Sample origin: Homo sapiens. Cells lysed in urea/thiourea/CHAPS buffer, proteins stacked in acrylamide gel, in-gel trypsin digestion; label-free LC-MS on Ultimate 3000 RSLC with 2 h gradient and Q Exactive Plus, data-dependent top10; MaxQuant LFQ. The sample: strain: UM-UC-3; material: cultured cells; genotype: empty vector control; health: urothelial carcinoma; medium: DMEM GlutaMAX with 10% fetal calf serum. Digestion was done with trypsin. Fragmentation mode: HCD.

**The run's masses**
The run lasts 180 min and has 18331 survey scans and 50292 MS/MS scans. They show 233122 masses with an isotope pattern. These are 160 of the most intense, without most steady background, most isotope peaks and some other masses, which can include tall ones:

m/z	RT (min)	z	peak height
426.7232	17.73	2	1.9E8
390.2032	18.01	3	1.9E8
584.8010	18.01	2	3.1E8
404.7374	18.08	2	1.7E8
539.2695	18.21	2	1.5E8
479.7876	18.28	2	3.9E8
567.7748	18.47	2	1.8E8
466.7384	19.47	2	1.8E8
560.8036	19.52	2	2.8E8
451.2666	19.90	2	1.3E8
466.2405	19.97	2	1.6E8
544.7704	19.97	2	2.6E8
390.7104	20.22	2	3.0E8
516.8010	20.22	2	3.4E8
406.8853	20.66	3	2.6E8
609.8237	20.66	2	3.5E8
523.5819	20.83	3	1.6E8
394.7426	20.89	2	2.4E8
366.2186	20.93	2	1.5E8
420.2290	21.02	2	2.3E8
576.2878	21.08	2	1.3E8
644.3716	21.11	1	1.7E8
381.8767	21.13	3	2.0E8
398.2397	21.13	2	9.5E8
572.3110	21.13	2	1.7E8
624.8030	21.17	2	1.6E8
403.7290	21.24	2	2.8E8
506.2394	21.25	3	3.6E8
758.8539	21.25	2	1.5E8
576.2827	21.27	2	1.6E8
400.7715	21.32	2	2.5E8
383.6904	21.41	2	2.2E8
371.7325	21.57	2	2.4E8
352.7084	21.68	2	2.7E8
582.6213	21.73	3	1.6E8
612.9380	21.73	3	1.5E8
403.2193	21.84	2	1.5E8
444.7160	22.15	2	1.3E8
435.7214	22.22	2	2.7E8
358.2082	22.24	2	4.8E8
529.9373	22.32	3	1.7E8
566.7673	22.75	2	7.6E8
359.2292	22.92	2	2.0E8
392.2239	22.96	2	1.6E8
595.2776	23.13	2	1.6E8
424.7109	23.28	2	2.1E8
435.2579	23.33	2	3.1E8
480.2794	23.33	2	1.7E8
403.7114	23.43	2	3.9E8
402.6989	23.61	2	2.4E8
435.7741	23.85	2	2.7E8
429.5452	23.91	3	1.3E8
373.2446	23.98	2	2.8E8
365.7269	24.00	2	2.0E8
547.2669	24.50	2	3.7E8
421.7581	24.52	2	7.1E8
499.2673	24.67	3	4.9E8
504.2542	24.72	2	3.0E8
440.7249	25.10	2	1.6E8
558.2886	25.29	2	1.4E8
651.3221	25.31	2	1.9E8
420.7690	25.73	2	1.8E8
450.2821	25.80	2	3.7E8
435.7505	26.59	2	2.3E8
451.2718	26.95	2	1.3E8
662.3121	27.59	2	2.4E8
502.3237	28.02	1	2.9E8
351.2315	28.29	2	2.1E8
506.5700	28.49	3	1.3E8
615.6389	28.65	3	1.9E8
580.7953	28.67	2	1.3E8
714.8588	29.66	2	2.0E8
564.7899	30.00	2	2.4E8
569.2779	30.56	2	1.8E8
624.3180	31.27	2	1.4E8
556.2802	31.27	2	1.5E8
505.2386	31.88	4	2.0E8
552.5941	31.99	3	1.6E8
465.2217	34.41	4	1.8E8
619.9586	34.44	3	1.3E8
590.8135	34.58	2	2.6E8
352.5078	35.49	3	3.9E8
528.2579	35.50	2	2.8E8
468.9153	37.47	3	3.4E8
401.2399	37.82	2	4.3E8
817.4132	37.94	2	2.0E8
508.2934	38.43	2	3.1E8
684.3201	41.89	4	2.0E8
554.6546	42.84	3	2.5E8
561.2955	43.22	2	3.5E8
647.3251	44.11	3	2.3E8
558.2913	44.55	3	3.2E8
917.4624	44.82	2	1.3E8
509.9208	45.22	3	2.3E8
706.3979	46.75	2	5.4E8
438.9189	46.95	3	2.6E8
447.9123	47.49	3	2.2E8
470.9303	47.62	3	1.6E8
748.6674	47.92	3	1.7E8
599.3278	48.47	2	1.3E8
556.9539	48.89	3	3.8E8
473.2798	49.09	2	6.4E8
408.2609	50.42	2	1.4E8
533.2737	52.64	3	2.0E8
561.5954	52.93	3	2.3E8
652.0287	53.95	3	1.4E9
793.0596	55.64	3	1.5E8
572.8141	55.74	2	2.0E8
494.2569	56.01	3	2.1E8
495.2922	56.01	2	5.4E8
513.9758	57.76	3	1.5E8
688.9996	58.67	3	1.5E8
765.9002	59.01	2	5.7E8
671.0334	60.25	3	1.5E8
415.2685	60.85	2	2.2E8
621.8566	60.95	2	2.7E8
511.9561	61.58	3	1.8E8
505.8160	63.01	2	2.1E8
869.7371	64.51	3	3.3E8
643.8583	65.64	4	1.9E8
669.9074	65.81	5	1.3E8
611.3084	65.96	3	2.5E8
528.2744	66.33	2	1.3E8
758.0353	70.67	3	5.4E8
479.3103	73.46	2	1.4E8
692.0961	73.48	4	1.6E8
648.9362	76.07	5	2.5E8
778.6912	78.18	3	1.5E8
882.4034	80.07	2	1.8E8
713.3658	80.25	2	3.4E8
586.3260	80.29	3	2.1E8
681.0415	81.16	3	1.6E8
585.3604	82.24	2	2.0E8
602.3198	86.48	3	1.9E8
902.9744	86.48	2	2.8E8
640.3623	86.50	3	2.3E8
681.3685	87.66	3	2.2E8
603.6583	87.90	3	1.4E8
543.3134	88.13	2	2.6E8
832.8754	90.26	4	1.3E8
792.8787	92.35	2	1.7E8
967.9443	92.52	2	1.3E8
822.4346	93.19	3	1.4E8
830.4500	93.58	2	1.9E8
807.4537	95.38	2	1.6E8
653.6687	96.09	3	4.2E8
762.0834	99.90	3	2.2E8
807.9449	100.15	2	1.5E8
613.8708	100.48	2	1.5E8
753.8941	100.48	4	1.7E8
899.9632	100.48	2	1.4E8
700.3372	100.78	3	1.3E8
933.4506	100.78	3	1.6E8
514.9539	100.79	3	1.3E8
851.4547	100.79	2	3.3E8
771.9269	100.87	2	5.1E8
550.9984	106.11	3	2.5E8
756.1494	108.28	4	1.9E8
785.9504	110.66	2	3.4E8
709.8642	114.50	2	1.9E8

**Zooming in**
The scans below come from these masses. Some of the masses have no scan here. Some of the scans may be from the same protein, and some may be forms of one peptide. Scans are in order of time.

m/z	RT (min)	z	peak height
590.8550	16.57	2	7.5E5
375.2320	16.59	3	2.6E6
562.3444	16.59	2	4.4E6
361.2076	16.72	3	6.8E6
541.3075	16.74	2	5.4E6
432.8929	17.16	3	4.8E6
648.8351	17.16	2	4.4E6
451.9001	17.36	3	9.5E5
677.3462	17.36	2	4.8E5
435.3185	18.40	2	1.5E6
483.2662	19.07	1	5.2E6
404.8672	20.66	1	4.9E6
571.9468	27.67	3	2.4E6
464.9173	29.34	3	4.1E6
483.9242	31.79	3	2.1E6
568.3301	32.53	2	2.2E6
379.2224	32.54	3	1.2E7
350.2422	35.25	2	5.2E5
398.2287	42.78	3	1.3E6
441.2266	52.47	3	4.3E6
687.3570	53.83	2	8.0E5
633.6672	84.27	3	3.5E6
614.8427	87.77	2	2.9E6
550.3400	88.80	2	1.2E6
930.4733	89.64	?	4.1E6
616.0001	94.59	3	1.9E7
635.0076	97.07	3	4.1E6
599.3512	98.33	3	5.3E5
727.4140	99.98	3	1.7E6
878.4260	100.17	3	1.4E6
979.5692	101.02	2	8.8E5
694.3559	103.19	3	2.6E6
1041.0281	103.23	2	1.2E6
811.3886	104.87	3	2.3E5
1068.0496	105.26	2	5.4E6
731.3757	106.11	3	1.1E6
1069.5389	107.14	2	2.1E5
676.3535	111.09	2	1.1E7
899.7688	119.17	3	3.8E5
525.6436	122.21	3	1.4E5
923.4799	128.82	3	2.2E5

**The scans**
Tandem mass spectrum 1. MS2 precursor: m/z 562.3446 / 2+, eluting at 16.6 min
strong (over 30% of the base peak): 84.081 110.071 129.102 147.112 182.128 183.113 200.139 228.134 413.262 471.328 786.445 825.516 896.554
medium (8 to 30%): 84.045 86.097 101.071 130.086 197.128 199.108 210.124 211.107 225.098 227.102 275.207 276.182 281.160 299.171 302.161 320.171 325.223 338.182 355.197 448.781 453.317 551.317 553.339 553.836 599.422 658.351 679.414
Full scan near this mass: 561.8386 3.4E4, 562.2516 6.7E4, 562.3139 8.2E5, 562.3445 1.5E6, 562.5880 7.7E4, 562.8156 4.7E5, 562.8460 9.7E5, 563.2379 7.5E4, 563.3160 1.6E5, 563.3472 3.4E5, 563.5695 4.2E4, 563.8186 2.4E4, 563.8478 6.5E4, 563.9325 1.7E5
Best hit: QVAPEKPVKK
P(correct): 0.99
Alternative assignments: -
From: Activated RNA polymerase II transcriptional coactivator p15 (SUB1, P53999)
Interpreted peaks: 147.112 is y(1), 275.207 is y(2), 471.328 is y(4), 599.422 is y(5), 825.516 is y(7), 413.262 is y(7)^2, 896.554 is y(8), 448.781 is y(8)^2, 228.134 is b(2), 299.171 is b(3), 129.102 is y(1)-18, 130.086 is y(1)-17, 453.317 is y(4)-18, 210.124 is b(2)-18, 211.107 is b(2)-17, 281.160 is b(3)-18, 101.071 is a(1), 200.139 is a(2), 553.339 is p-18^2, 553.836 is p-17^2, 197.128 is int(PV), 199.108 is int(PE-28), 227.102 is int(PE), 325.223 is int(KPV), 355.197 is int(PEK), 551.317 is int(PEKPV), 679.414 is int(PEKPVK), 84.045 is imm E-18, 84.081 is imm K-17

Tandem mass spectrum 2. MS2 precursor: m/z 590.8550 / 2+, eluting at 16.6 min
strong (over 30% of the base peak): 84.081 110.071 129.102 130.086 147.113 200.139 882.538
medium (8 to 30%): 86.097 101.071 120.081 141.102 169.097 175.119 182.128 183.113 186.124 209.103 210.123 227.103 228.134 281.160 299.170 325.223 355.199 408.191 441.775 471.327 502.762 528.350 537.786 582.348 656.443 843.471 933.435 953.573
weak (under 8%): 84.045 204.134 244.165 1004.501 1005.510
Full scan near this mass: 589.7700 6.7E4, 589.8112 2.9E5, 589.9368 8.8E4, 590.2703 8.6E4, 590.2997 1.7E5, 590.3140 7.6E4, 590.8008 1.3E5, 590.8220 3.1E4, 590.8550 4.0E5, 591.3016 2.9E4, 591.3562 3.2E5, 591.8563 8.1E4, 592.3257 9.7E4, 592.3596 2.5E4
Compared with scan 1, this peptide measures about 57.02 Da heavier. The peaks in common include scan 1's b(2), b(3) and y(1). Shifted by that mass, divided by the ion's charge: scan 1's y(4) to 528.350, y(5) to 656.443, y(7) to 882.538, y(7)^2 to 441.775, y(8) to 953.573.
Best hit: QVAPEKPVK[+57.0215]K
P(correct): 0.55
Alternative assignments: QVAPEK[+57.0215]PVKK, 0.20
From: Activated RNA polymerase II transcriptional coactivator p15 (SUB1, P53999), if the peptide is right
Interpreted peaks for the first candidate: 147.113 is y(1), 528.350 is y(4), 656.443 is y(5), 882.538 is y(7), 441.775 is y(7)^2, 953.573 is y(8), 228.134 is b(2), 299.170 is b(3), 129.102 is y(1)-18, 130.086 is y(1)-17, 210.123 is b(2)-18, 281.160 is b(3)-18, 101.071 is a(1), 200.139 is a(2), 325.223 is int(KPV), 355.199 is int(PEK), 84.045 is imm E-18, 84.081 is imm K-17

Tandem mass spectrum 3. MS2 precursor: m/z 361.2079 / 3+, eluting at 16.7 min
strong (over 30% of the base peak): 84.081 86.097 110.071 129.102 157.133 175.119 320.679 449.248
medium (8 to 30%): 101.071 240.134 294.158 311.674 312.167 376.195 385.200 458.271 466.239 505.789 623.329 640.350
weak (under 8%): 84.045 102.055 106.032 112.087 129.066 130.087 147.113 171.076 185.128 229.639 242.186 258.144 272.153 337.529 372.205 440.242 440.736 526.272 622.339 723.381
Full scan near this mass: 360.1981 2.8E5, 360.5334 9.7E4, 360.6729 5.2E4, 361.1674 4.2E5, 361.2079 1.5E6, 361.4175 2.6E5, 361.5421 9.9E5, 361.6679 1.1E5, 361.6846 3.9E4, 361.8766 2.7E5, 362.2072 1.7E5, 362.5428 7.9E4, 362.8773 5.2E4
Best hit: ALKEPPRDR
P(correct): 0.99
Alternative assignments: -
From: Large ribosomal subunit protein uL11 (RPL12, P30050)
Interpreted peaks: 175.119 is y(1), 272.153 is y(4)^2, 640.350 is y(5), 320.679 is y(5)^2, 385.200 is y(6)^2, 449.248 is y(7)^2, 505.789 is y(8)^2, 337.529 is y(8)^3, 185.128 is b(2), 526.272 is y(4)-17, 622.339 is y(5)-18, 623.329 is y(5)-17, 311.674 is y(5)-18^2, 312.167 is y(5)-17^2, 376.195 is y(6)-18^2, 440.242 is y(7)-18^2, 440.736 is y(7)-17^2, 157.133 is a(2), 240.134 is int(KE-18), 242.186 is int(LK), 258.144 is int(KE), 466.239 is int(PPRD), 84.045 is imm E-18, 84.081 is imm K-17, 86.097 is imm L/I, 102.055 is imm E, 112.087 is imm R-17

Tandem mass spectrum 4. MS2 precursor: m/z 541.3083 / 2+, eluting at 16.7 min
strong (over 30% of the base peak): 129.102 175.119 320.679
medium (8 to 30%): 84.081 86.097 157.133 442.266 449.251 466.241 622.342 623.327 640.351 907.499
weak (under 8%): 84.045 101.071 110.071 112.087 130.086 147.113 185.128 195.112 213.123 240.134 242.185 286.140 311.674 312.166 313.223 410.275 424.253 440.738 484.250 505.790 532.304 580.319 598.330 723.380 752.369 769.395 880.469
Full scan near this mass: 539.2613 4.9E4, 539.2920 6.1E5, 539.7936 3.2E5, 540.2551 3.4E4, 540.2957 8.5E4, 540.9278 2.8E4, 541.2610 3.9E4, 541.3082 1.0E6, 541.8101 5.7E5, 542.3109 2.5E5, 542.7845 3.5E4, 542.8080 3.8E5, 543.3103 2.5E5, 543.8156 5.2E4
The same neutral mass as scan 3, at another charge and at about the same time. Recurring here: scan 3's b(2), y(1), y(5), y(5)^2, y(7)^2 and y(8)^2.
Best hit: ALKEPPRDR
P(correct): 0.99
Alternative assignments: -
From: Large ribosomal subunit protein uL11 (RPL12, P30050)
Interpreted peaks: 175.119 is y(1), 640.351 is y(5), 320.679 is y(5)^2, 769.395 is y(6), 449.251 is y(7)^2, 505.790 is y(8)^2, 185.128 is b(2), 313.223 is b(3), 442.266 is b(4), 907.499 is b(8), 622.342 is y(5)-18, 623.327 is y(5)-17, 311.674 is y(5)-18^2, 312.166 is y(5)-17^2, 752.369 is y(6)-17, 880.469 is y(7)-17, 440.738 is y(7)-17^2, 424.253 is b(4)-18, 213.123 is b(4)-17^2, 157.133 is a(2), 532.304 is p-18^2, 195.112 is int(PP), 242.185 is int(LK), 466.241 is int(PPRD), 84.045 is imm E-18, 84.081 is imm K-17, 86.097 is imm L/I, 112.087 is imm R-17

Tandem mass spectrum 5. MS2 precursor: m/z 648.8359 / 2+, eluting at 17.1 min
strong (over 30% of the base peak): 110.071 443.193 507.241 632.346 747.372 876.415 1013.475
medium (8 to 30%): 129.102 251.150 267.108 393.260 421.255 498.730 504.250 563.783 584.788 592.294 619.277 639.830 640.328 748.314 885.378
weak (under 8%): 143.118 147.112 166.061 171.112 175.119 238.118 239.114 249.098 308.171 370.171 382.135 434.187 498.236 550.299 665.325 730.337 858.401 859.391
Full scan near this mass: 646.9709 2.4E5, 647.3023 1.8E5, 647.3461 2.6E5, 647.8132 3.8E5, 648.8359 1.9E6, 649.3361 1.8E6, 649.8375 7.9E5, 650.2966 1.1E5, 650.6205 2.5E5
Best hit: LGIHEDSQNRK
P(correct): 0.99
Alternative assignments: -
From: Heat shock protein HSP 90-alpha (HSP90AA1, P07900)
Interpreted peaks: 147.112 is y(1), 632.346 is y(5), 747.372 is y(6), 876.415 is y(7), 1013.475 is y(8), 507.241 is y(8)^2, 563.783 is y(9)^2, 592.294 is y(10)^2, 171.112 is b(2), 421.255 is b(4), 550.299 is b(5), 665.325 is b(6), 129.102 is y(1)-18, 858.401 is y(7)-18, 859.391 is y(7)-17, 498.236 is y(8)-18^2, 498.730 is y(8)-17^2, 143.118 is a(2), 393.260 is a(4), 639.830 is p-18^2, 640.328 is p-17^2, 239.114 is int(HE-28), 249.098 is int(HE-18), 251.150 is int(IH), 267.108 is int(HE), 308.171 is int(GIH), 382.135 is int(HED), 110.071 is imm H

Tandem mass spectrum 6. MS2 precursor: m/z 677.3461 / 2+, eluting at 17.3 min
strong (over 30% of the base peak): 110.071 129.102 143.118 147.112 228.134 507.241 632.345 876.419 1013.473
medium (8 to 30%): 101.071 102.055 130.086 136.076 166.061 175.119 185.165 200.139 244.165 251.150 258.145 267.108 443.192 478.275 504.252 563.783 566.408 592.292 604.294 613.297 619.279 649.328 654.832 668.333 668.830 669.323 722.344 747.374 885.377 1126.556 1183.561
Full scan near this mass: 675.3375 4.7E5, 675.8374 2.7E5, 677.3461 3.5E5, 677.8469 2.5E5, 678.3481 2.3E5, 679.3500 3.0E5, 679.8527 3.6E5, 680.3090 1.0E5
Compared with scan 5, this peptide measures about 57.02 Da heavier. The peaks in common include scan 5's y(1), y(5), y(6), y(7), y(8), y(8)^2, y(9)^2 and y(10)^2. Shifted by that mass: scan 5's b(2) to 228.134, b(4) to 478.275, b(6) to 722.344.
Best hit: [+57.0215]-LGIHEDSQNRK
P(correct): 0.90
Alternative assignments: -
From: Heat shock protein HSP 90-alpha (HSP90AA1, P07900)
Interpreted peaks: 147.112 is y(1), 632.345 is y(5), 747.374 is y(6), 876.419 is y(7), 1013.473 is y(8), 507.241 is y(8)^2, 1126.556 is y(9), 563.783 is y(9)^2, 592.292 is y(10)^2, 228.134 is b(2), 478.275 is b(4), 722.344 is b(6), 604.294 is b(10)^2, 129.102 is y(1)-18, 130.086 is y(1)-17, 143.118 is a(1), 200.139 is a(2), 668.830 is p-17^2, 251.150 is int(IH), 267.108 is int(HE), 101.071 is imm Q, 102.055 is imm E, 110.071 is imm H

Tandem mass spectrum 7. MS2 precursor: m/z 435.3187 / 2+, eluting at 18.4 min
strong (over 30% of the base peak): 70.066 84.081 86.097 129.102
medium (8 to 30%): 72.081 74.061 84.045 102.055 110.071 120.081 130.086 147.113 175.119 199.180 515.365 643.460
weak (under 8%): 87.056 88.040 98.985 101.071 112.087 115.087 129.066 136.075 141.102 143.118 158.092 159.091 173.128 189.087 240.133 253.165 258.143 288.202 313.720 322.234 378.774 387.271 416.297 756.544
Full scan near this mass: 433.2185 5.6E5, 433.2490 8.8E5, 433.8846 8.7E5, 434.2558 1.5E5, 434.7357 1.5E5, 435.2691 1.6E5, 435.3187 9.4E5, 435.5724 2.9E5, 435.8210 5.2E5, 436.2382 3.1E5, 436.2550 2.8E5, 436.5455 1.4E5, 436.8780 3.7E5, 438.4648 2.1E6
Best hit: ILKVIRK
P(correct): 0.50
Alternative assignments: LLKVIRK, 0.50
From: Heat shock protein HSP 90-alpha (HSP90AA1, P07900) (or a close relative)
Interpreted peaks for the first candidate: 147.113 is y(1), 416.297 is y(3), 515.365 is y(4), 643.460 is y(5), 322.234 is y(5)^2, 756.544 is y(6), 378.774 is y(6)^2, 129.102 is y(1)-18, 130.086 is y(1)-17, 313.720 is y(5)-17^2, 199.180 is a(2), 72.081 is imm V, 84.081 is imm K-17, 86.097 is imm L/I, 112.087 is imm R-17

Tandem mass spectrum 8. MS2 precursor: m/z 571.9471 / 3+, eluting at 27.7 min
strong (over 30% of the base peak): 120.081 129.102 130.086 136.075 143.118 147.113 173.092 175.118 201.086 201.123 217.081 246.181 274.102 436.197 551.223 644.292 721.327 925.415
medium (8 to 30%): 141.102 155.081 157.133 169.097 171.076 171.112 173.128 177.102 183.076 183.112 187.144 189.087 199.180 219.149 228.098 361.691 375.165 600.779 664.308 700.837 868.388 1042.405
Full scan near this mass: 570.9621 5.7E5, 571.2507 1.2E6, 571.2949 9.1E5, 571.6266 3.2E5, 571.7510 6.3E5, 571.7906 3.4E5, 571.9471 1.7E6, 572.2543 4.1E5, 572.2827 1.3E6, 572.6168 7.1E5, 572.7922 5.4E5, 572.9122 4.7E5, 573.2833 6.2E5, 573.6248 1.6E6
Best hit: EALLSSAVDH[+57.0215]GSDEVK
P(correct): 0.30
Alternative assignments: -
From: T-complex protein 1 subunit beta (CCT2, P78371), if the peptide is right
Interpreted peaks: 147.113 is y(1), 246.181 is y(2), 600.779 is y(11)^2, 644.292 is y(12)^2, 700.837 is y(13)^2, 201.086 is b(2), 129.102 is y(1)-18, 130.086 is y(1)-17, 183.076 is b(2)-18, 173.092 is a(2)

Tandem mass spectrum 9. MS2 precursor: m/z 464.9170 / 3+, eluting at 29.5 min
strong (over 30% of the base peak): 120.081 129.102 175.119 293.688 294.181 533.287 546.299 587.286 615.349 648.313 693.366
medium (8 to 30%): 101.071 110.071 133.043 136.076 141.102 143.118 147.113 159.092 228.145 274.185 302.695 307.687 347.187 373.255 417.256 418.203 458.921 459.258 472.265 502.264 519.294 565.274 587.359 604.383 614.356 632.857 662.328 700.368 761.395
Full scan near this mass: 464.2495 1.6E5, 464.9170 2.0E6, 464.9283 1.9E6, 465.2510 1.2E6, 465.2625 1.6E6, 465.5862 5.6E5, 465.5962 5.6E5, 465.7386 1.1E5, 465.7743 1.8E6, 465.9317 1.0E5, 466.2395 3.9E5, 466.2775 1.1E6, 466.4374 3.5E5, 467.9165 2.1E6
Best hit: RAPFDLFENRK
P(correct): 0.99
Alternative assignments: -
From: Heat shock protein HSP 90-alpha (HSP90AA1, P07900)
Interpreted peaks: 147.113 is y(1), 417.256 is y(3), 546.299 is y(4), 693.366 is y(5), 347.187 is y(5)^2, 228.145 is b(2), 472.265 is b(4), 587.286 is b(5), 700.368 is b(6), 129.102 is y(1)-18, 120.081 is imm F

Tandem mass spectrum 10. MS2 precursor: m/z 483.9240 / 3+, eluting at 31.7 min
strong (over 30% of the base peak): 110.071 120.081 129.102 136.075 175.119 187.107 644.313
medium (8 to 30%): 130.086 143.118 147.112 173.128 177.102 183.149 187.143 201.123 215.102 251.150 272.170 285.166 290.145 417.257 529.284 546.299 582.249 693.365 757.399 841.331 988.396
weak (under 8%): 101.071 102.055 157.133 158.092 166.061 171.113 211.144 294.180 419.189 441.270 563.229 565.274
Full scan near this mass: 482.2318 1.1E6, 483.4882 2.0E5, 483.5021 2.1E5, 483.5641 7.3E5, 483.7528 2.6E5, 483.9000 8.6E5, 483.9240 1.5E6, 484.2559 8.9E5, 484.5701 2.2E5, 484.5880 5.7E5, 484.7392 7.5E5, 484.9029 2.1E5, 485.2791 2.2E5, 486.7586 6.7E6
Relative to scan 9, the neutral mass is about 57.02 Da heavier. Shared peaks include that scan's y(1), y(3), y(4) and y(5). Shifted by that mass: that scan's b(2) to 285.166, b(4) to 529.284, b(5) to 644.313, b(6) to 757.399.
Best hit: [+57.0215]-RAPFDLFENRK
P(correct): 0.65
Alternative assignments: -
From: Heat shock protein HSP 90-alpha (HSP90AA1, P07900), if the peptide is right
Interpreted peaks: 147.112 is y(1), 417.257 is y(3), 546.299 is y(4), 693.365 is y(5), 285.166 is b(2), 529.284 is b(4), 644.313 is b(5), 757.399 is b(6), 129.102 is y(1)-18, 130.086 is y(1)-17, 565.274 is b(9)-18^2, 102.055 is imm E, 120.081 is imm F

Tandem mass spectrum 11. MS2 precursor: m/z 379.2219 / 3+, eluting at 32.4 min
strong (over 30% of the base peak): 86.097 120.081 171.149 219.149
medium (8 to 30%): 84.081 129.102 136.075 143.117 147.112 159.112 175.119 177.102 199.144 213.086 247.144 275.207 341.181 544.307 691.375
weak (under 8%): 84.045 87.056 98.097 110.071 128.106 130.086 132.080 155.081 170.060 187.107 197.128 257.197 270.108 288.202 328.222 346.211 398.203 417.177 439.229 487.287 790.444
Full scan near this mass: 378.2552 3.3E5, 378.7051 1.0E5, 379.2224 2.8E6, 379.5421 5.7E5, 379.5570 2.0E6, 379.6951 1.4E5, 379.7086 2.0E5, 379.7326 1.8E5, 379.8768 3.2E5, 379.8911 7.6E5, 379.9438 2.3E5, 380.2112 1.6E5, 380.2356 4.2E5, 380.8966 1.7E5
Best hit: VVFVFGPDKK
P(correct): 0.99
Alternative assignments: -
From: Peroxiredoxin-6 (PRDX6, P30041)
Interpreted peaks: 147.112 is y(1), 275.207 is y(2), 487.287 is y(4), 544.307 is y(5), 691.375 is y(6), 790.444 is y(7), 199.144 is b(2), 346.211 is b(3), 129.102 is y(1)-18, 130.086 is y(1)-17, 257.197 is y(2)-18, 187.107 is y(3)-17^2, 171.149 is a(2), 155.081 is int(GP), 213.086 is int(PD), 219.149 is int(VF-28), 247.144 is int(VF), 270.108 is int(GPD), 341.181 is int(PDK), 398.203 is int(GPDK), 417.177 is int(FGPD), 84.081 is imm K-17, 120.081 is imm F

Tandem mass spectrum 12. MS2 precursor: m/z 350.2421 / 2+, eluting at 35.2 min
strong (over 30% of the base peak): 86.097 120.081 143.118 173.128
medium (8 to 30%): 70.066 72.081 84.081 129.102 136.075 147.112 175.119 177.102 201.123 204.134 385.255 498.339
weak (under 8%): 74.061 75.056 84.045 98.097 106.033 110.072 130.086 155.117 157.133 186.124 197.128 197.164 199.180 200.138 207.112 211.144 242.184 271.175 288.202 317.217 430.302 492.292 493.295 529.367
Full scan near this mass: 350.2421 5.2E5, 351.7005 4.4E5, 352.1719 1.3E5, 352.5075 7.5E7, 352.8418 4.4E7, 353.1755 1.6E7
Best hit: IGVLIGK
P(correct): 0.99
Alternative assignments: -
From: Phosphatidylinositol 4,5-bisphosphate 3-kinase catalytic subunit beta isoform (PIK3CB, P42338)
Interpreted peaks: 147.112 is y(1), 204.134 is y(2), 317.217 is y(3), 430.302 is y(4), 529.367 is y(5), 129.102 is y(1)-18, 130.086 is y(1)-17, 186.124 is y(2)-18, 143.118 is a(2), 242.184 is a(3), 72.081 is imm V, 84.081 is imm K-17, 86.097 is imm L/I

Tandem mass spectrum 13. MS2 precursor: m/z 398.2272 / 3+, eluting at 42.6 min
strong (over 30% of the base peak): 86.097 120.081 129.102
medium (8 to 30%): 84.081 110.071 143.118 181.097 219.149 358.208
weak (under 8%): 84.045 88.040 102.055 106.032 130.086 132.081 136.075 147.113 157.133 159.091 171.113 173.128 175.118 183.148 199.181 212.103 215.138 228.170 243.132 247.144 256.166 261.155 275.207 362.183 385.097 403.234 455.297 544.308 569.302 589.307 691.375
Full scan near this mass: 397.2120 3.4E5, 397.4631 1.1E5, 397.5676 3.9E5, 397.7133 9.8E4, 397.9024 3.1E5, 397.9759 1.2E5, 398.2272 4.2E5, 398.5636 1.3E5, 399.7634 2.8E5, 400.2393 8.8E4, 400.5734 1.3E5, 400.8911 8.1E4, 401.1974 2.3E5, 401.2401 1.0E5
Against scan 11, the neutral mass is about 57.02 Da heavier. The peaks in common include that scan's y(1), y(2), y(5) and y(6). Moved by the same mass: that scan's b(2) to 256.166, b(3) to 403.234.
Best hit: [+57.0215]-VVFVFGPDKK
P(correct): 0.70
Alternative assignments: -
From: Peroxiredoxin-6 (PRDX6, P30041), if the peptide is right
Interpreted peaks: 147.113 is y(1), 275.207 is y(2), 544.308 is y(5), 691.375 is y(6), 256.166 is b(2), 403.234 is b(3), 130.086 is y(1)-17, 129.102 is a(1), 228.170 is a(2), 84.081 is imm K-17, 88.040 is imm D, 120.081 is imm F

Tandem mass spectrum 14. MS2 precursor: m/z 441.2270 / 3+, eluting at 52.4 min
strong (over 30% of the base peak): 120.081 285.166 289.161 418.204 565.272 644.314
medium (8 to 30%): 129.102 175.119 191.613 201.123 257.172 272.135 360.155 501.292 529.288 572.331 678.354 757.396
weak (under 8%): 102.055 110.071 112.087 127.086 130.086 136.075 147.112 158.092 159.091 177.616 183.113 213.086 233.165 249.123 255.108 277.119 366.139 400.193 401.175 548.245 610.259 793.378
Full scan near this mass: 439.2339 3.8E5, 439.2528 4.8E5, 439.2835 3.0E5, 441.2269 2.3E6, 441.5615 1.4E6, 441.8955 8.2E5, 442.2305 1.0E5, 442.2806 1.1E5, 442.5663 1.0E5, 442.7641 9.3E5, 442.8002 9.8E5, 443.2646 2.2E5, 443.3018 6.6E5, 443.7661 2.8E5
Best hit: [+57.0215]-RAPFDLFENR
P(correct): 0.70
Alternative assignments: -
From: Heat shock protein HSP 90-alpha (HSP90AA1, P07900), if the peptide is right
Interpreted peaks: 175.119 is y(1), 289.161 is y(2), 418.204 is y(3), 565.272 is y(4), 678.354 is y(5), 793.378 is y(6), 285.166 is b(2), 191.613 is b(3)^2, 529.288 is b(4), 644.314 is b(5), 757.396 is b(6), 158.092 is y(1)-17, 272.135 is y(2)-17, 400.193 is y(3)-18, 401.175 is y(3)-17, 548.245 is y(4)-17, 257.172 is a(2), 501.292 is a(4), 249.123 is int(FE-28), 277.119 is int(FE), 360.155 is int(PFD), 102.055 is imm E, 112.087 is imm R-17, 120.081 is imm F

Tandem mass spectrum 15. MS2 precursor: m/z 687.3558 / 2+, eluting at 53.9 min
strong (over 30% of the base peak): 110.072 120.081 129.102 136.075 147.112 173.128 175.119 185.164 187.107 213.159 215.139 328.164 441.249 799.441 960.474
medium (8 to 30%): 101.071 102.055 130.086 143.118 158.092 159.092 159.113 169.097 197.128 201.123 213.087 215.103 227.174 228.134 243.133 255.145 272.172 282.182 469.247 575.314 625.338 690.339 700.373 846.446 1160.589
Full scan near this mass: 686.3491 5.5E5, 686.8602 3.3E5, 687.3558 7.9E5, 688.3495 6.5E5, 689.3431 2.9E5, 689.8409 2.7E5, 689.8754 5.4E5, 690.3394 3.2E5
Best hit: none found

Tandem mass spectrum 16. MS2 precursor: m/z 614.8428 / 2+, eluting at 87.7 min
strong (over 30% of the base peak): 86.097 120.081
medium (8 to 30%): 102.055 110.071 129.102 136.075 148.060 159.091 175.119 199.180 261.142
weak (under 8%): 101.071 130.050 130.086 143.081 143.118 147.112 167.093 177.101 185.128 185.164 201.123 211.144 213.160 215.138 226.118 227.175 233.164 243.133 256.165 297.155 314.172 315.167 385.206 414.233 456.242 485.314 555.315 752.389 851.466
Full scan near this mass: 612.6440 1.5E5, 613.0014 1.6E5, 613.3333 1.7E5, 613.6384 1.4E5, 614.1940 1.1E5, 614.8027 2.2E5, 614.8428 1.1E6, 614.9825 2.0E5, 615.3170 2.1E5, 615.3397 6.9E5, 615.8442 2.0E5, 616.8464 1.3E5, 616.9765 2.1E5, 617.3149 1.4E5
Best hit: AALEAVGGTVVLE
P(correct): 0.99
Alternative assignments: -
From: Large ribosomal subunit protein bL12m (MRPL12, P52815)
Interpreted peaks: 148.060 is y(1), 261.142 is y(2), 143.081 is b(2), 256.165 is b(3), 385.206 is b(4), 456.242 is b(5), 555.315 is b(6), 130.050 is y(1)-18, 243.133 is y(2)-18, 752.389 is b(9)-18, 851.466 is b(10)-18, 185.128 is int(AL), 185.164 is int(VL-28), 201.123 is int(TV), 213.160 is int(VL), 314.172 is int(ALE), 315.167 is int(VGGT), 86.097 is imm L/I, 102.055 is imm E

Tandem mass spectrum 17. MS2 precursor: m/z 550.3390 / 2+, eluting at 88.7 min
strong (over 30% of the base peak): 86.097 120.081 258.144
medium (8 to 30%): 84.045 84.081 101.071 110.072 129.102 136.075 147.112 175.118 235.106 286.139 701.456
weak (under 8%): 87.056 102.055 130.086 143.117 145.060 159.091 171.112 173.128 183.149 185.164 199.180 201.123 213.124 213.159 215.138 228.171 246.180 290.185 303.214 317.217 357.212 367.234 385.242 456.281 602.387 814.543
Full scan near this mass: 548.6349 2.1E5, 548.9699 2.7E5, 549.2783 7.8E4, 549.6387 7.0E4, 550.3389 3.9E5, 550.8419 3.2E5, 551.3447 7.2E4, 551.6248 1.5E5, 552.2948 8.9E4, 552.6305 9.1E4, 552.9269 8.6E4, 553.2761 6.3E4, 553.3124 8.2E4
Best hit: [+57.0215]-DLIVATIAVK
P(correct): 0.70
Alternative assignments: -
From: Bifunctional purine biosynthesis protein ATIC (ATIC, P31939), if the peptide is right
Interpreted peaks: 147.112 is y(1), 246.180 is y(2), 317.217 is y(3), 602.387 is y(6), 701.456 is y(7), 814.543 is y(8), 286.139 is b(2), 129.102 is y(1)-18, 130.086 is y(1)-17, 228.171 is y(2)-18, 145.060 is a(1), 258.144 is a(2), 143.117 is int(VA-28), 171.112 is int(VA), 185.164 is int(IV-28), 213.159 is int(IV), 215.138 is int(TI), 357.212 is int(ATIA), 385.242 is int(IVAT), 84.081 is imm K-17, 86.097 is imm L/I

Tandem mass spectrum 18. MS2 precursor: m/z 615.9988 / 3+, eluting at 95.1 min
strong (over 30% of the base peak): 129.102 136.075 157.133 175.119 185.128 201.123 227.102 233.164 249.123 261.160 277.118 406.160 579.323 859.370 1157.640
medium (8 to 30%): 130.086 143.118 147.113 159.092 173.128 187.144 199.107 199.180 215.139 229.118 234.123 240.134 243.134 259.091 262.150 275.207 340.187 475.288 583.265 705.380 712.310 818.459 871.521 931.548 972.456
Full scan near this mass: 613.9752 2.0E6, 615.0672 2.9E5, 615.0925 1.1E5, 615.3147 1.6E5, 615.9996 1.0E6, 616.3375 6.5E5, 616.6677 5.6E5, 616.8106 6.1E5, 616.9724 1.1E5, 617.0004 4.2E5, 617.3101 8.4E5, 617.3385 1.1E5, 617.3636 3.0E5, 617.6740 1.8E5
Best hit: ALFEEVPELLTEAEKK
P(correct): 0.99
Alternative assignments: -
From: Bifunctional purine biosynthesis protein ATIC (ATIC, P31939)
Interpreted peaks: 147.113 is y(1), 275.207 is y(2), 475.288 is y(4), 705.380 is y(6), 818.459 is y(7), 931.548 is y(8), 1157.640 is y(10), 579.323 is y(10)^2, 185.128 is b(2), 129.102 is y(1)-18, 130.086 is y(1)-17, 157.133 is a(2), 340.187 is int(PEL), 406.160 is int(FEE)

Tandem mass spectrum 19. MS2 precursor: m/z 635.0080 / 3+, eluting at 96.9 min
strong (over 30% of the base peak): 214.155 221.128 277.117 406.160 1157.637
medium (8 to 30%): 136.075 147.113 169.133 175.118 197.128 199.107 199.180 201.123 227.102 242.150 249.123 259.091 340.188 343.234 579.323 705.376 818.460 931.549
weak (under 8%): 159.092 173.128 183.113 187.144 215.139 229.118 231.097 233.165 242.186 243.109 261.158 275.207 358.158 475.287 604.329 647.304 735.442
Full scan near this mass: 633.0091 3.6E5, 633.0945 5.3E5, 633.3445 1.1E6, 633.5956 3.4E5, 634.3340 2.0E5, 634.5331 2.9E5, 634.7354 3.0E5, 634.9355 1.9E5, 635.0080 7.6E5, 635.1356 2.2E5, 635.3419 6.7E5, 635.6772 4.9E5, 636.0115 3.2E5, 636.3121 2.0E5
Relative to scan 18, this peptide measures about 57.03 Da heavier. Recurring here: scan 18's y(1), y(2), y(4), y(6), y(7), y(8), y(10) and y(10)^2. Shifted by that mass: scan 18's b(2) to 242.150.
Best hit: [+57.0215]-ALFEEVPELLTEAEKK
P(correct): 0.70
Alternative assignments: -
From: Bifunctional purine biosynthesis protein ATIC (ATIC, P31939), if the peptide is right
Interpreted peaks: 147.113 is y(1), 275.207 is y(2), 475.287 is y(4), 604.329 is y(5), 705.376 is y(6), 818.460 is y(7), 931.549 is y(8), 1157.637 is y(10), 579.323 is y(10)^2, 242.150 is b(2), 647.304 is b(5), 214.155 is a(2), 169.133 is int(VP-28), 187.144 is int(LT-28), 197.128 is int(VP), 199.107 is int(PE-28), 201.123 is int(EV-28), 215.139 is int(LT), 227.102 is int(PE), 229.118 is int(EV), 231.097 is int(TE), 233.165 is int(LF-28), 249.123 is int(FE-28), 259.091 is int(EE), 261.158 is int(LF), 277.117 is int(FE), 340.188 is int(PEL), 358.158 is int(EEV), 406.160 is int(FEE)

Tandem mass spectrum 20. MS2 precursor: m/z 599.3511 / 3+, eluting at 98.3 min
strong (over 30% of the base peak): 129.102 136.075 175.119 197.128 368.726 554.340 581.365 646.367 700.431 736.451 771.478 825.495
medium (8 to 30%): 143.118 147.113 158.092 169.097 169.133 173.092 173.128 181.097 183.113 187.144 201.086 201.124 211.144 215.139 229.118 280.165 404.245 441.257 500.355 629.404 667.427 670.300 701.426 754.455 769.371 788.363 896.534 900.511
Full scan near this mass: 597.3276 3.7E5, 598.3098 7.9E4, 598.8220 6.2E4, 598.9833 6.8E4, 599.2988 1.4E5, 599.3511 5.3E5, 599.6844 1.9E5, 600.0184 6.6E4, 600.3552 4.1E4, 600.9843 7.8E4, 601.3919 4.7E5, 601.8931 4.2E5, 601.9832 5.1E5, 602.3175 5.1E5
Best hit: [+57.0215]-RQVLLSAAEAAEVILR
P(correct): 0.65
Alternative assignments: -
From: T-complex protein 1 subunit beta (CCT2, P78371), if the peptide is right
Interpreted peaks: 175.119 is y(1), 500.355 is y(4), 629.404 is y(5), 700.431 is y(6), 771.478 is y(7), 900.511 is y(8), 441.257 is b(3), 554.340 is b(4), 667.427 is b(5), 754.455 is b(6), 825.495 is b(7), 896.534 is b(8), 158.092 is y(1)-17, 736.451 is b(6)-18, 368.726 is b(6)-18^2, 404.245 is b(7)-18^2, 173.092 is int(AE-28), 173.128 is int(LS-28), 183.113 is int(LS-18), 201.086 is int(AE), 201.124 is int(LS), 229.118 is int(EV)

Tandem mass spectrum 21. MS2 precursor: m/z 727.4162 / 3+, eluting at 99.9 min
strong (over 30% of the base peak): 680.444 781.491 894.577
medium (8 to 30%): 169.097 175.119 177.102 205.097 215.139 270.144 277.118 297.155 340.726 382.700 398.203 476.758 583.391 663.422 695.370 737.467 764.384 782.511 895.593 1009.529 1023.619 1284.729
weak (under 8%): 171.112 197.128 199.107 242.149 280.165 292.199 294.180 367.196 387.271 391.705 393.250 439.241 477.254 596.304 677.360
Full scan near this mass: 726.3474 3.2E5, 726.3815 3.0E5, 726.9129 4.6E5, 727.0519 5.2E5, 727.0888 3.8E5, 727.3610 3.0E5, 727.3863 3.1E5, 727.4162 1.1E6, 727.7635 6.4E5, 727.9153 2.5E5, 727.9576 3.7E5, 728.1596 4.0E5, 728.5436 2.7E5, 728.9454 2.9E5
Best hit: TISYIADIGNIVVLM[+15.9949]ARRR via the M+3 peak
P(correct): 0.60
Alternative assignments: -
From: Amyloid-beta A4 precursor protein-binding family A member 1 (APBA1, Q02410) (or a close relative), if the peptide is right
Interpreted peaks: 175.119 is y(1), 215.139 is b(2), 764.384 is b(7), 197.128 is b(2)-18

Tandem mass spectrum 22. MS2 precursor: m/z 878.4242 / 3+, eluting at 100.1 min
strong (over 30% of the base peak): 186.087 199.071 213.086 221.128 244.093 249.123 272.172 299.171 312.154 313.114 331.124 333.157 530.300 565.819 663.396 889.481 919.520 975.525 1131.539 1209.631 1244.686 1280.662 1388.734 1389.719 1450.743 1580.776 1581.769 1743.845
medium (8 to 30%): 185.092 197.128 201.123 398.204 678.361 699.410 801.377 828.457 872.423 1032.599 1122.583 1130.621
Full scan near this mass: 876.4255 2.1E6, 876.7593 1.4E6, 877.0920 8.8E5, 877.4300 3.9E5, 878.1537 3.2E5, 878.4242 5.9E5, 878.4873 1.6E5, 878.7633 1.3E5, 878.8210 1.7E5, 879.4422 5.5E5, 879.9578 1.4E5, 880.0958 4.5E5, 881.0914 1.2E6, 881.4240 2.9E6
Best hit: GGESIFGQLYGDQASFFEAEKVPR via the M+1 peak
P(correct): 0.75
Alternative assignments: GGESIFGQ[+0.9840]LYGDQASFFEAEKVPR, 0.15
From: Peptidyl-prolyl cis-trans isomerase-like 4 (PPIL4, Q8WUA2)
Interpreted peaks for the first candidate: 272.172 is y(2), 699.410 is y(6), 828.457 is y(7), 975.525 is y(8), 1122.583 is y(9), 1209.631 is y(10), 1280.662 is y(11), 1580.776 is y(14), 1743.845 is y(15), 872.423 is y(15)^2, 244.093 is b(3), 331.124 is b(4), 1131.539 is b(21)^2, 313.114 is b(4)-18, 299.171 is int(GQL), 333.157 is int(FGQ), 1581.769 is y(14) M+1

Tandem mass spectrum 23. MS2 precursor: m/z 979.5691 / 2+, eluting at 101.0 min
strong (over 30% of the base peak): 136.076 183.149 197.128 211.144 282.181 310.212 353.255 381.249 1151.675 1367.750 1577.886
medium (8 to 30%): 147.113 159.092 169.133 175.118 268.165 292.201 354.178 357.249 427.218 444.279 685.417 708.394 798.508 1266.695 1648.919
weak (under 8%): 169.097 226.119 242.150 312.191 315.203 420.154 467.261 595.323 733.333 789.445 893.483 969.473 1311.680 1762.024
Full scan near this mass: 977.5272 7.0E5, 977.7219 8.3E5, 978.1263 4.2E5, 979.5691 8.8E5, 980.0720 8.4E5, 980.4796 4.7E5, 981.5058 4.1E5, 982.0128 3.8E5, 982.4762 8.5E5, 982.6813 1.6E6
Best hit: VPLAPITDPQQLQLSPLK
P(correct): 0.99
Alternative assignments: -
From: Ribonucleoside-diphosphate reductase subunit M2 (RRM2, P31350)
Interpreted peaks: 147.113 is y(1), 357.249 is y(3), 444.279 is y(4), 685.417 is y(6), 798.508 is y(7), 1151.675 is y(10), 1266.695 is y(11), 1367.750 is y(12), 1577.886 is y(14), 789.445 is y(14)^2, 1648.919 is y(15), 1762.024 is y(16), 197.128 is b(2), 310.212 is b(3), 381.249 is b(4), 292.201 is b(3)-18, 169.133 is a(2), 353.255 is a(4), 169.097 is int(AP), 183.149 is int(PL-28), 211.144 is int(PL), 226.119 is int(PQ), 242.150 is int(QL), 282.181 is int(PLA), 312.191 is int(PIT), 354.178 is int(PQQ), 427.218 is int(PITD), 467.261 is int(PQQL), 595.323 is int(PQQLQ)

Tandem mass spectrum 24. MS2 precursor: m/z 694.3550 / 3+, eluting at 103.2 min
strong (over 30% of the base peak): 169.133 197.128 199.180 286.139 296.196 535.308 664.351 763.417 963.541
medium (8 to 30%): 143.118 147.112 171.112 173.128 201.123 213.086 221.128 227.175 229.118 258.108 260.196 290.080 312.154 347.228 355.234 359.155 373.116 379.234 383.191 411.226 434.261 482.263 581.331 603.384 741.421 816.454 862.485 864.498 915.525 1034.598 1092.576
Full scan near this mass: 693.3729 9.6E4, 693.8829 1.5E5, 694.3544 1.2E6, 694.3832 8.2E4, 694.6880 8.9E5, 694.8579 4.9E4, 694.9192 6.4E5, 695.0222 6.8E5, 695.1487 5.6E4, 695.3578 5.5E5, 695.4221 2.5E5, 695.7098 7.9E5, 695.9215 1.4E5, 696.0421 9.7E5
Best hit: VADPVVTFC[+57.0215]ETVVETSSLK
P(correct): 0.99
Alternative assignments: -
From: 116 kDa U5 small nuclear ribonucleoprotein component (EFTUD2, Q15029)
Interpreted peaks: 147.112 is y(1), 260.196 is y(2), 347.228 is y(3), 434.261 is y(4), 535.308 is y(5), 664.351 is y(6), 763.417 is y(7), 862.485 is y(8), 963.541 is y(9), 1092.576 is y(10), 171.112 is b(2), 286.139 is b(3), 383.191 is b(4), 482.263 is b(5), 581.331 is b(6), 143.118 is a(2), 169.133 is int(PV-28), 173.128 is int(VT-28), 197.128 is int(PV), 201.123 is int(VT), 213.086 is int(DP), 229.118 is int(VE), 290.080 is int(C[+57.0215]E), 296.196 is int(PVV), 312.154 is int(DPV), 411.226 is int(DPVV)
Probable second peptide in the scan: ILQAVNFPFLVK/2 at m/z 694.92, with 227.175 is b(2), 355.234 is b(3), 603.384 is y(5), 864.498 is y(7), 1034.598 is y(9)

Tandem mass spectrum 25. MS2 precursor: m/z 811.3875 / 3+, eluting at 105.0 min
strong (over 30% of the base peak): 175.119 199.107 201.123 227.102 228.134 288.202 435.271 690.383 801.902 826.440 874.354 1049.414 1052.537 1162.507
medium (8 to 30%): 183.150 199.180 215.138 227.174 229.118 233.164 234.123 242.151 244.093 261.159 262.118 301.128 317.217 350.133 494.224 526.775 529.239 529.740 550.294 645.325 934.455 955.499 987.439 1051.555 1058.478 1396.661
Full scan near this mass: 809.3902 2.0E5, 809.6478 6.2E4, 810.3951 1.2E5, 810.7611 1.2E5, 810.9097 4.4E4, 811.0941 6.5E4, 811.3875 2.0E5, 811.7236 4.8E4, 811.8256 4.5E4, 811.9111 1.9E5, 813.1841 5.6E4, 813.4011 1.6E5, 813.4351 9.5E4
Best hit: VFIM[+15.9949]DNC[+57.0215]EELIPEYLN[+0.9840]FIR
P(correct): 0.90
Alternative assignments: -
From: Heat shock protein HSP 90-alpha (HSP90AA1, P07900)
Interpreted peaks: 175.119 is y(1), 288.202 is y(2), 435.271 is y(3), 550.294 is y(4), 826.440 is y(6), 955.499 is y(7), 1052.537 is y(8), 526.775 is y(8)^2

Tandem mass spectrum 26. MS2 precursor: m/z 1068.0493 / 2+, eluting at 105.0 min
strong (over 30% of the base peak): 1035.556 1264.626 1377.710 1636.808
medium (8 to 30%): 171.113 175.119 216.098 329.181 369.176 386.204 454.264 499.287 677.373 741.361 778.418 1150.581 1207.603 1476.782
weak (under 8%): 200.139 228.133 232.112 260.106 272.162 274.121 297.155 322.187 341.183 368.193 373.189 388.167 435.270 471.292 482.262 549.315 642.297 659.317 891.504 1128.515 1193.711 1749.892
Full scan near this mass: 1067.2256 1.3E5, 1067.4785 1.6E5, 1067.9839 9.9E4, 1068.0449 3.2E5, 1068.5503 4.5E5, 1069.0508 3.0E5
Best hit: GITNLC[+57.0215]VIGGDGSLTGANLFR
P(correct): 0.80
Alternative assignments: GITNLC[+57.0215]VIGGDGSLTGANIFR, 0.15
From: ATP-dependent 6-phosphofructokinase, platelet type (PFKP, Q01813) (or a close relative)
Interpreted peaks for the first candidate: 175.119 is y(1), 322.187 is y(2), 435.270 is y(3), 549.315 is y(4), 677.373 is y(6), 778.418 is y(7), 891.504 is y(8), 1035.556 is y(10), 1150.581 is y(11), 1207.603 is y(12), 1264.626 is y(13), 1377.710 is y(14), 1476.782 is y(15), 1636.808 is y(16), 1749.892 is y(17), 171.113 is b(2), 272.162 is b(3), 386.204 is b(4), 499.287 is b(5), 659.317 is b(6), 368.193 is b(4)-18, 369.176 is b(4)-17, 482.262 is b(5)-17, 642.297 is b(6)-17, 741.361 is b(7)-17, 471.292 is a(5), 200.139 is int(NL-28), 216.098 is int(TN), 228.133 is int(NL), 232.112 is int(C[+57.0215]V-28), 260.106 is int(C[+57.0215]V), 274.121 is int(LC[+57.0215]), 329.181 is int(ITN), 373.189 is int(LC[+57.0215]V), 388.167 is int(NLC[+57.0215])

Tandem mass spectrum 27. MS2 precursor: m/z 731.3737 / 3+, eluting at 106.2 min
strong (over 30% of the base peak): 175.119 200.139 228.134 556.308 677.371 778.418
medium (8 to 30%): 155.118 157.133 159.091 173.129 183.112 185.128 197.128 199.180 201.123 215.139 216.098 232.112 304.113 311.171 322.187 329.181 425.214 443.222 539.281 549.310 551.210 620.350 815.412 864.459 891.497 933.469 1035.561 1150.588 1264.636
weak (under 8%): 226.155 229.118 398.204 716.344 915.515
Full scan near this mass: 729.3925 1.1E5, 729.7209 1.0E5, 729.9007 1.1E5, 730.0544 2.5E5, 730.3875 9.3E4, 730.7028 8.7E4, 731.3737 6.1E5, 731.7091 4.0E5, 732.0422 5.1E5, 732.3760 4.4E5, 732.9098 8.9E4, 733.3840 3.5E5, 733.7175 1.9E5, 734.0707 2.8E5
Best hit: [+57.0215]-GITNLC[+57.0215]VIGGDGSLTGANLFR
P(correct): 0.35
Alternative assignments: [+57.0215]-GITNLC[+57.0215]VIGGDGSLTGANIFR, 0.35
From: ATP-dependent 6-phosphofructokinase, platelet type (PFKP, Q01813) (or a close relative), if the peptide is right
Interpreted peaks for the first candidate: 175.119 is y(1), 322.187 is y(2), 549.310 is y(4), 620.350 is y(5), 677.371 is y(6), 778.418 is y(7), 891.497 is y(8), 1035.561 is y(10), 1150.588 is y(11), 1264.636 is y(13), 228.134 is b(2), 329.181 is b(3), 443.222 is b(4), 556.308 is b(5), 716.344 is b(6), 815.412 is b(7), 311.171 is b(3)-18, 425.214 is b(4)-18, 539.281 is b(5)-17, 200.139 is a(2), 173.129 is int(SL-28), 183.112 is int(SL-18), 197.128 is int(IT-18), 201.123 is int(SL), 215.139 is int(IT), 216.098 is int(TN)

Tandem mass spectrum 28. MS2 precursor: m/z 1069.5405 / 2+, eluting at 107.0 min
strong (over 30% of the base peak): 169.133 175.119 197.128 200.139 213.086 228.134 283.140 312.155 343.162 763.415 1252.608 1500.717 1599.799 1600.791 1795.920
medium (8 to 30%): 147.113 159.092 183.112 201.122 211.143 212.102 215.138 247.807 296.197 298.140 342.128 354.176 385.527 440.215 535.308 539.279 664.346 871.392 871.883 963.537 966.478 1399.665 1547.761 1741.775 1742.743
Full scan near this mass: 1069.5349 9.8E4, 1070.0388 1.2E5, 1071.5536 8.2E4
Against scan 24, the neutral mass is about 57.02 Da heavier. The peaks in common include that scan's y(1), y(5), y(6), y(7) and y(9). Moved by the same mass: scan 24's b(2) to 228.134, b(3) to 343.162, b(4) to 440.215, b(5) to 539.279.
Best hit: [+57.0215]-VADPVVTFC[+57.0215]ETVVETSSLK
P(correct): 0.70
Alternative assignments: -
From: 116 kDa U5 small nuclear ribonucleoprotein component (EFTUD2, Q15029), if the peptide is right
Interpreted peaks: 147.113 is y(1), 535.308 is y(5), 664.346 is y(6), 763.415 is y(7), 963.537 is y(9), 1252.608 is y(11), 1399.665 is y(12), 1500.717 is y(13), 1599.799 is y(14), 1795.920 is y(16), 228.134 is b(2), 343.162 is b(3), 440.215 is b(4), 539.279 is b(5), 200.139 is a(2), 169.133 is int(PV-28), 183.112 is int(VT-18), 197.128 is int(PV), 201.122 is int(VT), 213.086 is int(DP), 296.197 is int(PVV), 312.155 is int(DPV), 1600.791 is y(14) M+1

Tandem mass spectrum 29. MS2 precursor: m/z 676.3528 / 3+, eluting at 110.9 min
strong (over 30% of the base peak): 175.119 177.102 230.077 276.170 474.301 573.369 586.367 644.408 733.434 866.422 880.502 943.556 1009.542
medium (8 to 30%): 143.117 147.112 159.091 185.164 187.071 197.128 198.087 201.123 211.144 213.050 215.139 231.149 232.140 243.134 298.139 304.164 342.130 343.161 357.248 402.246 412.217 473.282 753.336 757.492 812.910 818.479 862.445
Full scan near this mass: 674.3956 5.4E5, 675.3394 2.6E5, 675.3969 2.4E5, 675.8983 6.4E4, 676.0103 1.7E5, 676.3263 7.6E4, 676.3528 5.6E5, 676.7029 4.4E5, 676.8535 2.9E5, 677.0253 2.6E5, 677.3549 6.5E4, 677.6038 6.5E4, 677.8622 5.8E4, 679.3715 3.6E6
Best hit: unknown

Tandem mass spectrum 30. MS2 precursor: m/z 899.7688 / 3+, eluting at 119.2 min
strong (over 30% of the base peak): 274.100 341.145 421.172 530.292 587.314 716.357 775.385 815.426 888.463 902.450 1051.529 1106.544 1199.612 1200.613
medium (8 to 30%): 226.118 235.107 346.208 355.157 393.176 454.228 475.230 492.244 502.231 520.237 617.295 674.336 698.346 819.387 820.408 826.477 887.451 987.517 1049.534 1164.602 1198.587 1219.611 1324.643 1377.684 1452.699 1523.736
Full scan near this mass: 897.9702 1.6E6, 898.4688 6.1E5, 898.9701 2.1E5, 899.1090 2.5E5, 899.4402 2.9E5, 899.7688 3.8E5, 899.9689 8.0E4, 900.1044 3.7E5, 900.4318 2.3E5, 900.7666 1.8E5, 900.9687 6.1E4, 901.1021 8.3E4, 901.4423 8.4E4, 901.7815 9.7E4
Best hit: EEPQDIYWLAQC[+57.0215]LYLTAQYHR
P(correct): 0.90
Alternative assignments: -
From: Cell division cycle protein 16 homolog (CDC16, Q13042)
Interpreted peaks: 674.336 is y(5), 775.385 is y(6), 888.463 is y(7), 1051.529 is y(8), 1164.602 is y(9), 1324.643 is y(10), 1452.699 is y(11), 1523.736 is y(12), 341.145 is int(PQD), 355.157 is int(EPQ), 454.228 is int(PQDI), 520.237 is int(QDIY), 617.295 is int(PQDIY)

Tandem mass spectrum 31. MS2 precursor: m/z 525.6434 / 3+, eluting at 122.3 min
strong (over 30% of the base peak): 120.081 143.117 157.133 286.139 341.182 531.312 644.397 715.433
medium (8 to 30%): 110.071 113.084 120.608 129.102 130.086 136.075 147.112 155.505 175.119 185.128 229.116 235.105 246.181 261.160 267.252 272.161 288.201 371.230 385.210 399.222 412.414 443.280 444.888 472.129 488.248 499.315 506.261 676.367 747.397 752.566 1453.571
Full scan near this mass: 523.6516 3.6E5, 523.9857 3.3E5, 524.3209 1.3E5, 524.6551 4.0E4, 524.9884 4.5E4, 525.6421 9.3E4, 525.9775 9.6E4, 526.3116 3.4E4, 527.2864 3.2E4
Best hit: [+57.0215]-LTSFIGAIAIGDLVK
P(correct): 0.75
Alternative assignments: -
From: T-complex protein 1 subunit beta (CCT2, P78371), if the peptide is right
Interpreted peaks: 147.112 is y(1), 246.181 is y(2), 531.312 is y(5), 644.397 is y(6), 715.433 is y(7), 272.161 is b(2), 506.261 is b(4), 676.367 is b(6), 747.397 is b(7), 129.102 is y(1)-18, 130.086 is y(1)-17, 341.182 is b(3)-18, 488.248 is b(4)-18, 143.117 is a(1), 157.133 is int(AI-28), 185.128 is int(AI), 229.116 is int(DL), 235.105 is int(SF), 261.160 is int(FI), 286.139 is int(IGD), 385.210 is int(GDLV), 399.222 is int(IGDL), 120.081 is imm F

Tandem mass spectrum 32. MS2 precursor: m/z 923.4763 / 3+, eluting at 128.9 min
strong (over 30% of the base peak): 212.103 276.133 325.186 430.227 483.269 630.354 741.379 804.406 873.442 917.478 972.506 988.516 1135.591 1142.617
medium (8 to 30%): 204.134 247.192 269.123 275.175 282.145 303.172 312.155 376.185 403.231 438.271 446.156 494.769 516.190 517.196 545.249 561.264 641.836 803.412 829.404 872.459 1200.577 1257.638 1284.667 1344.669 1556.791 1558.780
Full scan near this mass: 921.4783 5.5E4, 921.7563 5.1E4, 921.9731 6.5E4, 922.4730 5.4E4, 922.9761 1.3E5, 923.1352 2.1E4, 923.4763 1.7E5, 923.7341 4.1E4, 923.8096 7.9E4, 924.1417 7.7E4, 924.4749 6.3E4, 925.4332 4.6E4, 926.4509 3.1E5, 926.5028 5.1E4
Best hit: YFISH[+57.0215]VLAFFAASDGIVNENLVER
P(correct): 0.30
Alternative assignments: [+57.0215]-YFISHVLAFFAASDGIVNENLVER, 0.30
From: Ribonucleoside-diphosphate reductase subunit M2 (RRM2, P31350), if the peptide is right
Interpreted peaks for the first candidate: 403.231 is y(3), 630.354 is y(5), 873.442 is y(7), 972.506 is y(8), 1142.617 is y(10), 1257.638 is y(11), 1344.669 is y(12), 804.406 is b(6), 917.478 is b(7), 988.516 is b(8), 494.769 is b(8)^2, 1135.591 is b(9), 641.836 is b(10)^2, 741.379 is y(6)-18

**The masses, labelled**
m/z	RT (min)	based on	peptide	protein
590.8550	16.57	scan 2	QVAPEKPVK[+57.0215]K (uncertain)	SUB1, if the peptide is right
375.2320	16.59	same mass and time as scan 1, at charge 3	QVAPEKPVKK	SUB1
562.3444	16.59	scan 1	QVAPEKPVKK	SUB1
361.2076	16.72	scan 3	ALKEPPRDR	RPL12
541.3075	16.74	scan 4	ALKEPPRDR	RPL12
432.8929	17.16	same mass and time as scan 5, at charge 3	LGIHEDSQNRK	HSP90AA1
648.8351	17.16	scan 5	LGIHEDSQNRK	HSP90AA1
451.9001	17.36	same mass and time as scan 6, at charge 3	[+57.0215]-LGIHEDSQNRK	HSP90AA1
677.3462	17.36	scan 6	[+57.0215]-LGIHEDSQNRK	HSP90AA1
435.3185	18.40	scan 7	ILKVIRK (I or L uncertain)	HSP90AA1 (or a close relative)
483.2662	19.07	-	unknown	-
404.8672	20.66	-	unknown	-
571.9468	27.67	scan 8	EALLSSAVDH[+57.0215]GSDEVK (only a guess)	CCT2, if the peptide is right
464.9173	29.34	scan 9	RAPFDLFENRK	HSP90AA1
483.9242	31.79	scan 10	[+57.0215]-RAPFDLFENRK (uncertain)	HSP90AA1, if the peptide is right
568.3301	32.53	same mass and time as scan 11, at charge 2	VVFVFGPDKK	PRDX6
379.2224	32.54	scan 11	VVFVFGPDKK	PRDX6
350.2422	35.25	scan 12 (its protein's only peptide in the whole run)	IGVLIGK	PIK3CB (rests on one peptide)
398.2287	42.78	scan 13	[+57.0215]-VVFVFGPDKK (uncertain)	PRDX6, if the peptide is right
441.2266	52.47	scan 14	[+57.0215]-RAPFDLFENR (uncertain)	HSP90AA1, if the peptide is right
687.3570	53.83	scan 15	unknown	-
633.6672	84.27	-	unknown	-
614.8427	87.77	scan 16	AALEAVGGTVVLE	MRPL12
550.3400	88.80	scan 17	[+57.0215]-DLIVATIAVK (uncertain)	ATIC, if the peptide is right
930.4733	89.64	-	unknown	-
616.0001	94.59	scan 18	ALFEEVPELLTEAEKK	ATIC
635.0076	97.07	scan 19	[+57.0215]-ALFEEVPELLTEAEKK (uncertain)	ATIC, if the peptide is right
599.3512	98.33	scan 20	[+57.0215]-RQVLLSAAEAAEVILR (uncertain)	CCT2, if the peptide is right
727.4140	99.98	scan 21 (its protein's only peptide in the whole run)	TISYIADIGNIVVLM[+15.9949]ARRR via the M+3 peak (uncertain)	APBA1 (or a close relative), if the peptide is right (rests on one peptide)
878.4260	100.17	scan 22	GGESIFGQLYGDQASFFEAEKVPR via the M+1 peak (uncertain)	PPIL4
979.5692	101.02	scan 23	VPLAPITDPQQLQLSPLK	RRM2
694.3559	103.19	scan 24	VADPVVTFC[+57.0215]ETVVETSSLK	EFTUD2
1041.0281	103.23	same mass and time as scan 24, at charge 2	VADPVVTFC[+57.0215]ETVVETSSLK	EFTUD2
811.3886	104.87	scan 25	VFIM[+15.9949]DNC[+57.0215]EELIPEYLN[+0.9840]FIR	HSP90AA1
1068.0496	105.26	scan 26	GITNLC[+57.0215]VIGGDGSLTGANLFR (I or L uncertain)	PFKP (or a close relative)
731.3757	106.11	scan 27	[+57.0215]-GITNLC[+57.0215]VIGGDGSLTGANLFR (only a guess)	PFKP (or a close relative), if the peptide is right
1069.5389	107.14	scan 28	[+57.0215]-VADPVVTFC[+57.0215]ETVVETSSLK (uncertain)	EFTUD2, if the peptide is right
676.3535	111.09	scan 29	unknown	-
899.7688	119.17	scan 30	EEPQDIYWLAQC[+57.0215]LYLTAQYHR	CDC16
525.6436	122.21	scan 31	[+57.0215]-LTSFIGAIAIGDLVK (uncertain)	CCT2, if the peptide is right
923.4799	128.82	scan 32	YFISH[+57.0215]VLAFFAASDGIVNENLVER (only a guess)	RRM2, if the peptide is right

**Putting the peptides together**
- Scans 5, 6, 7, 9 and 25: 4 peptides of Heat shock protein HSP 90-alpha (HSP90AA1, P07900). These scans cover residues 346-356, 368-386, 408-414 and 447-457 of its 732 residues. 1 of the peptides could also come from a close relative. Scans 10 and 14 may belong here too.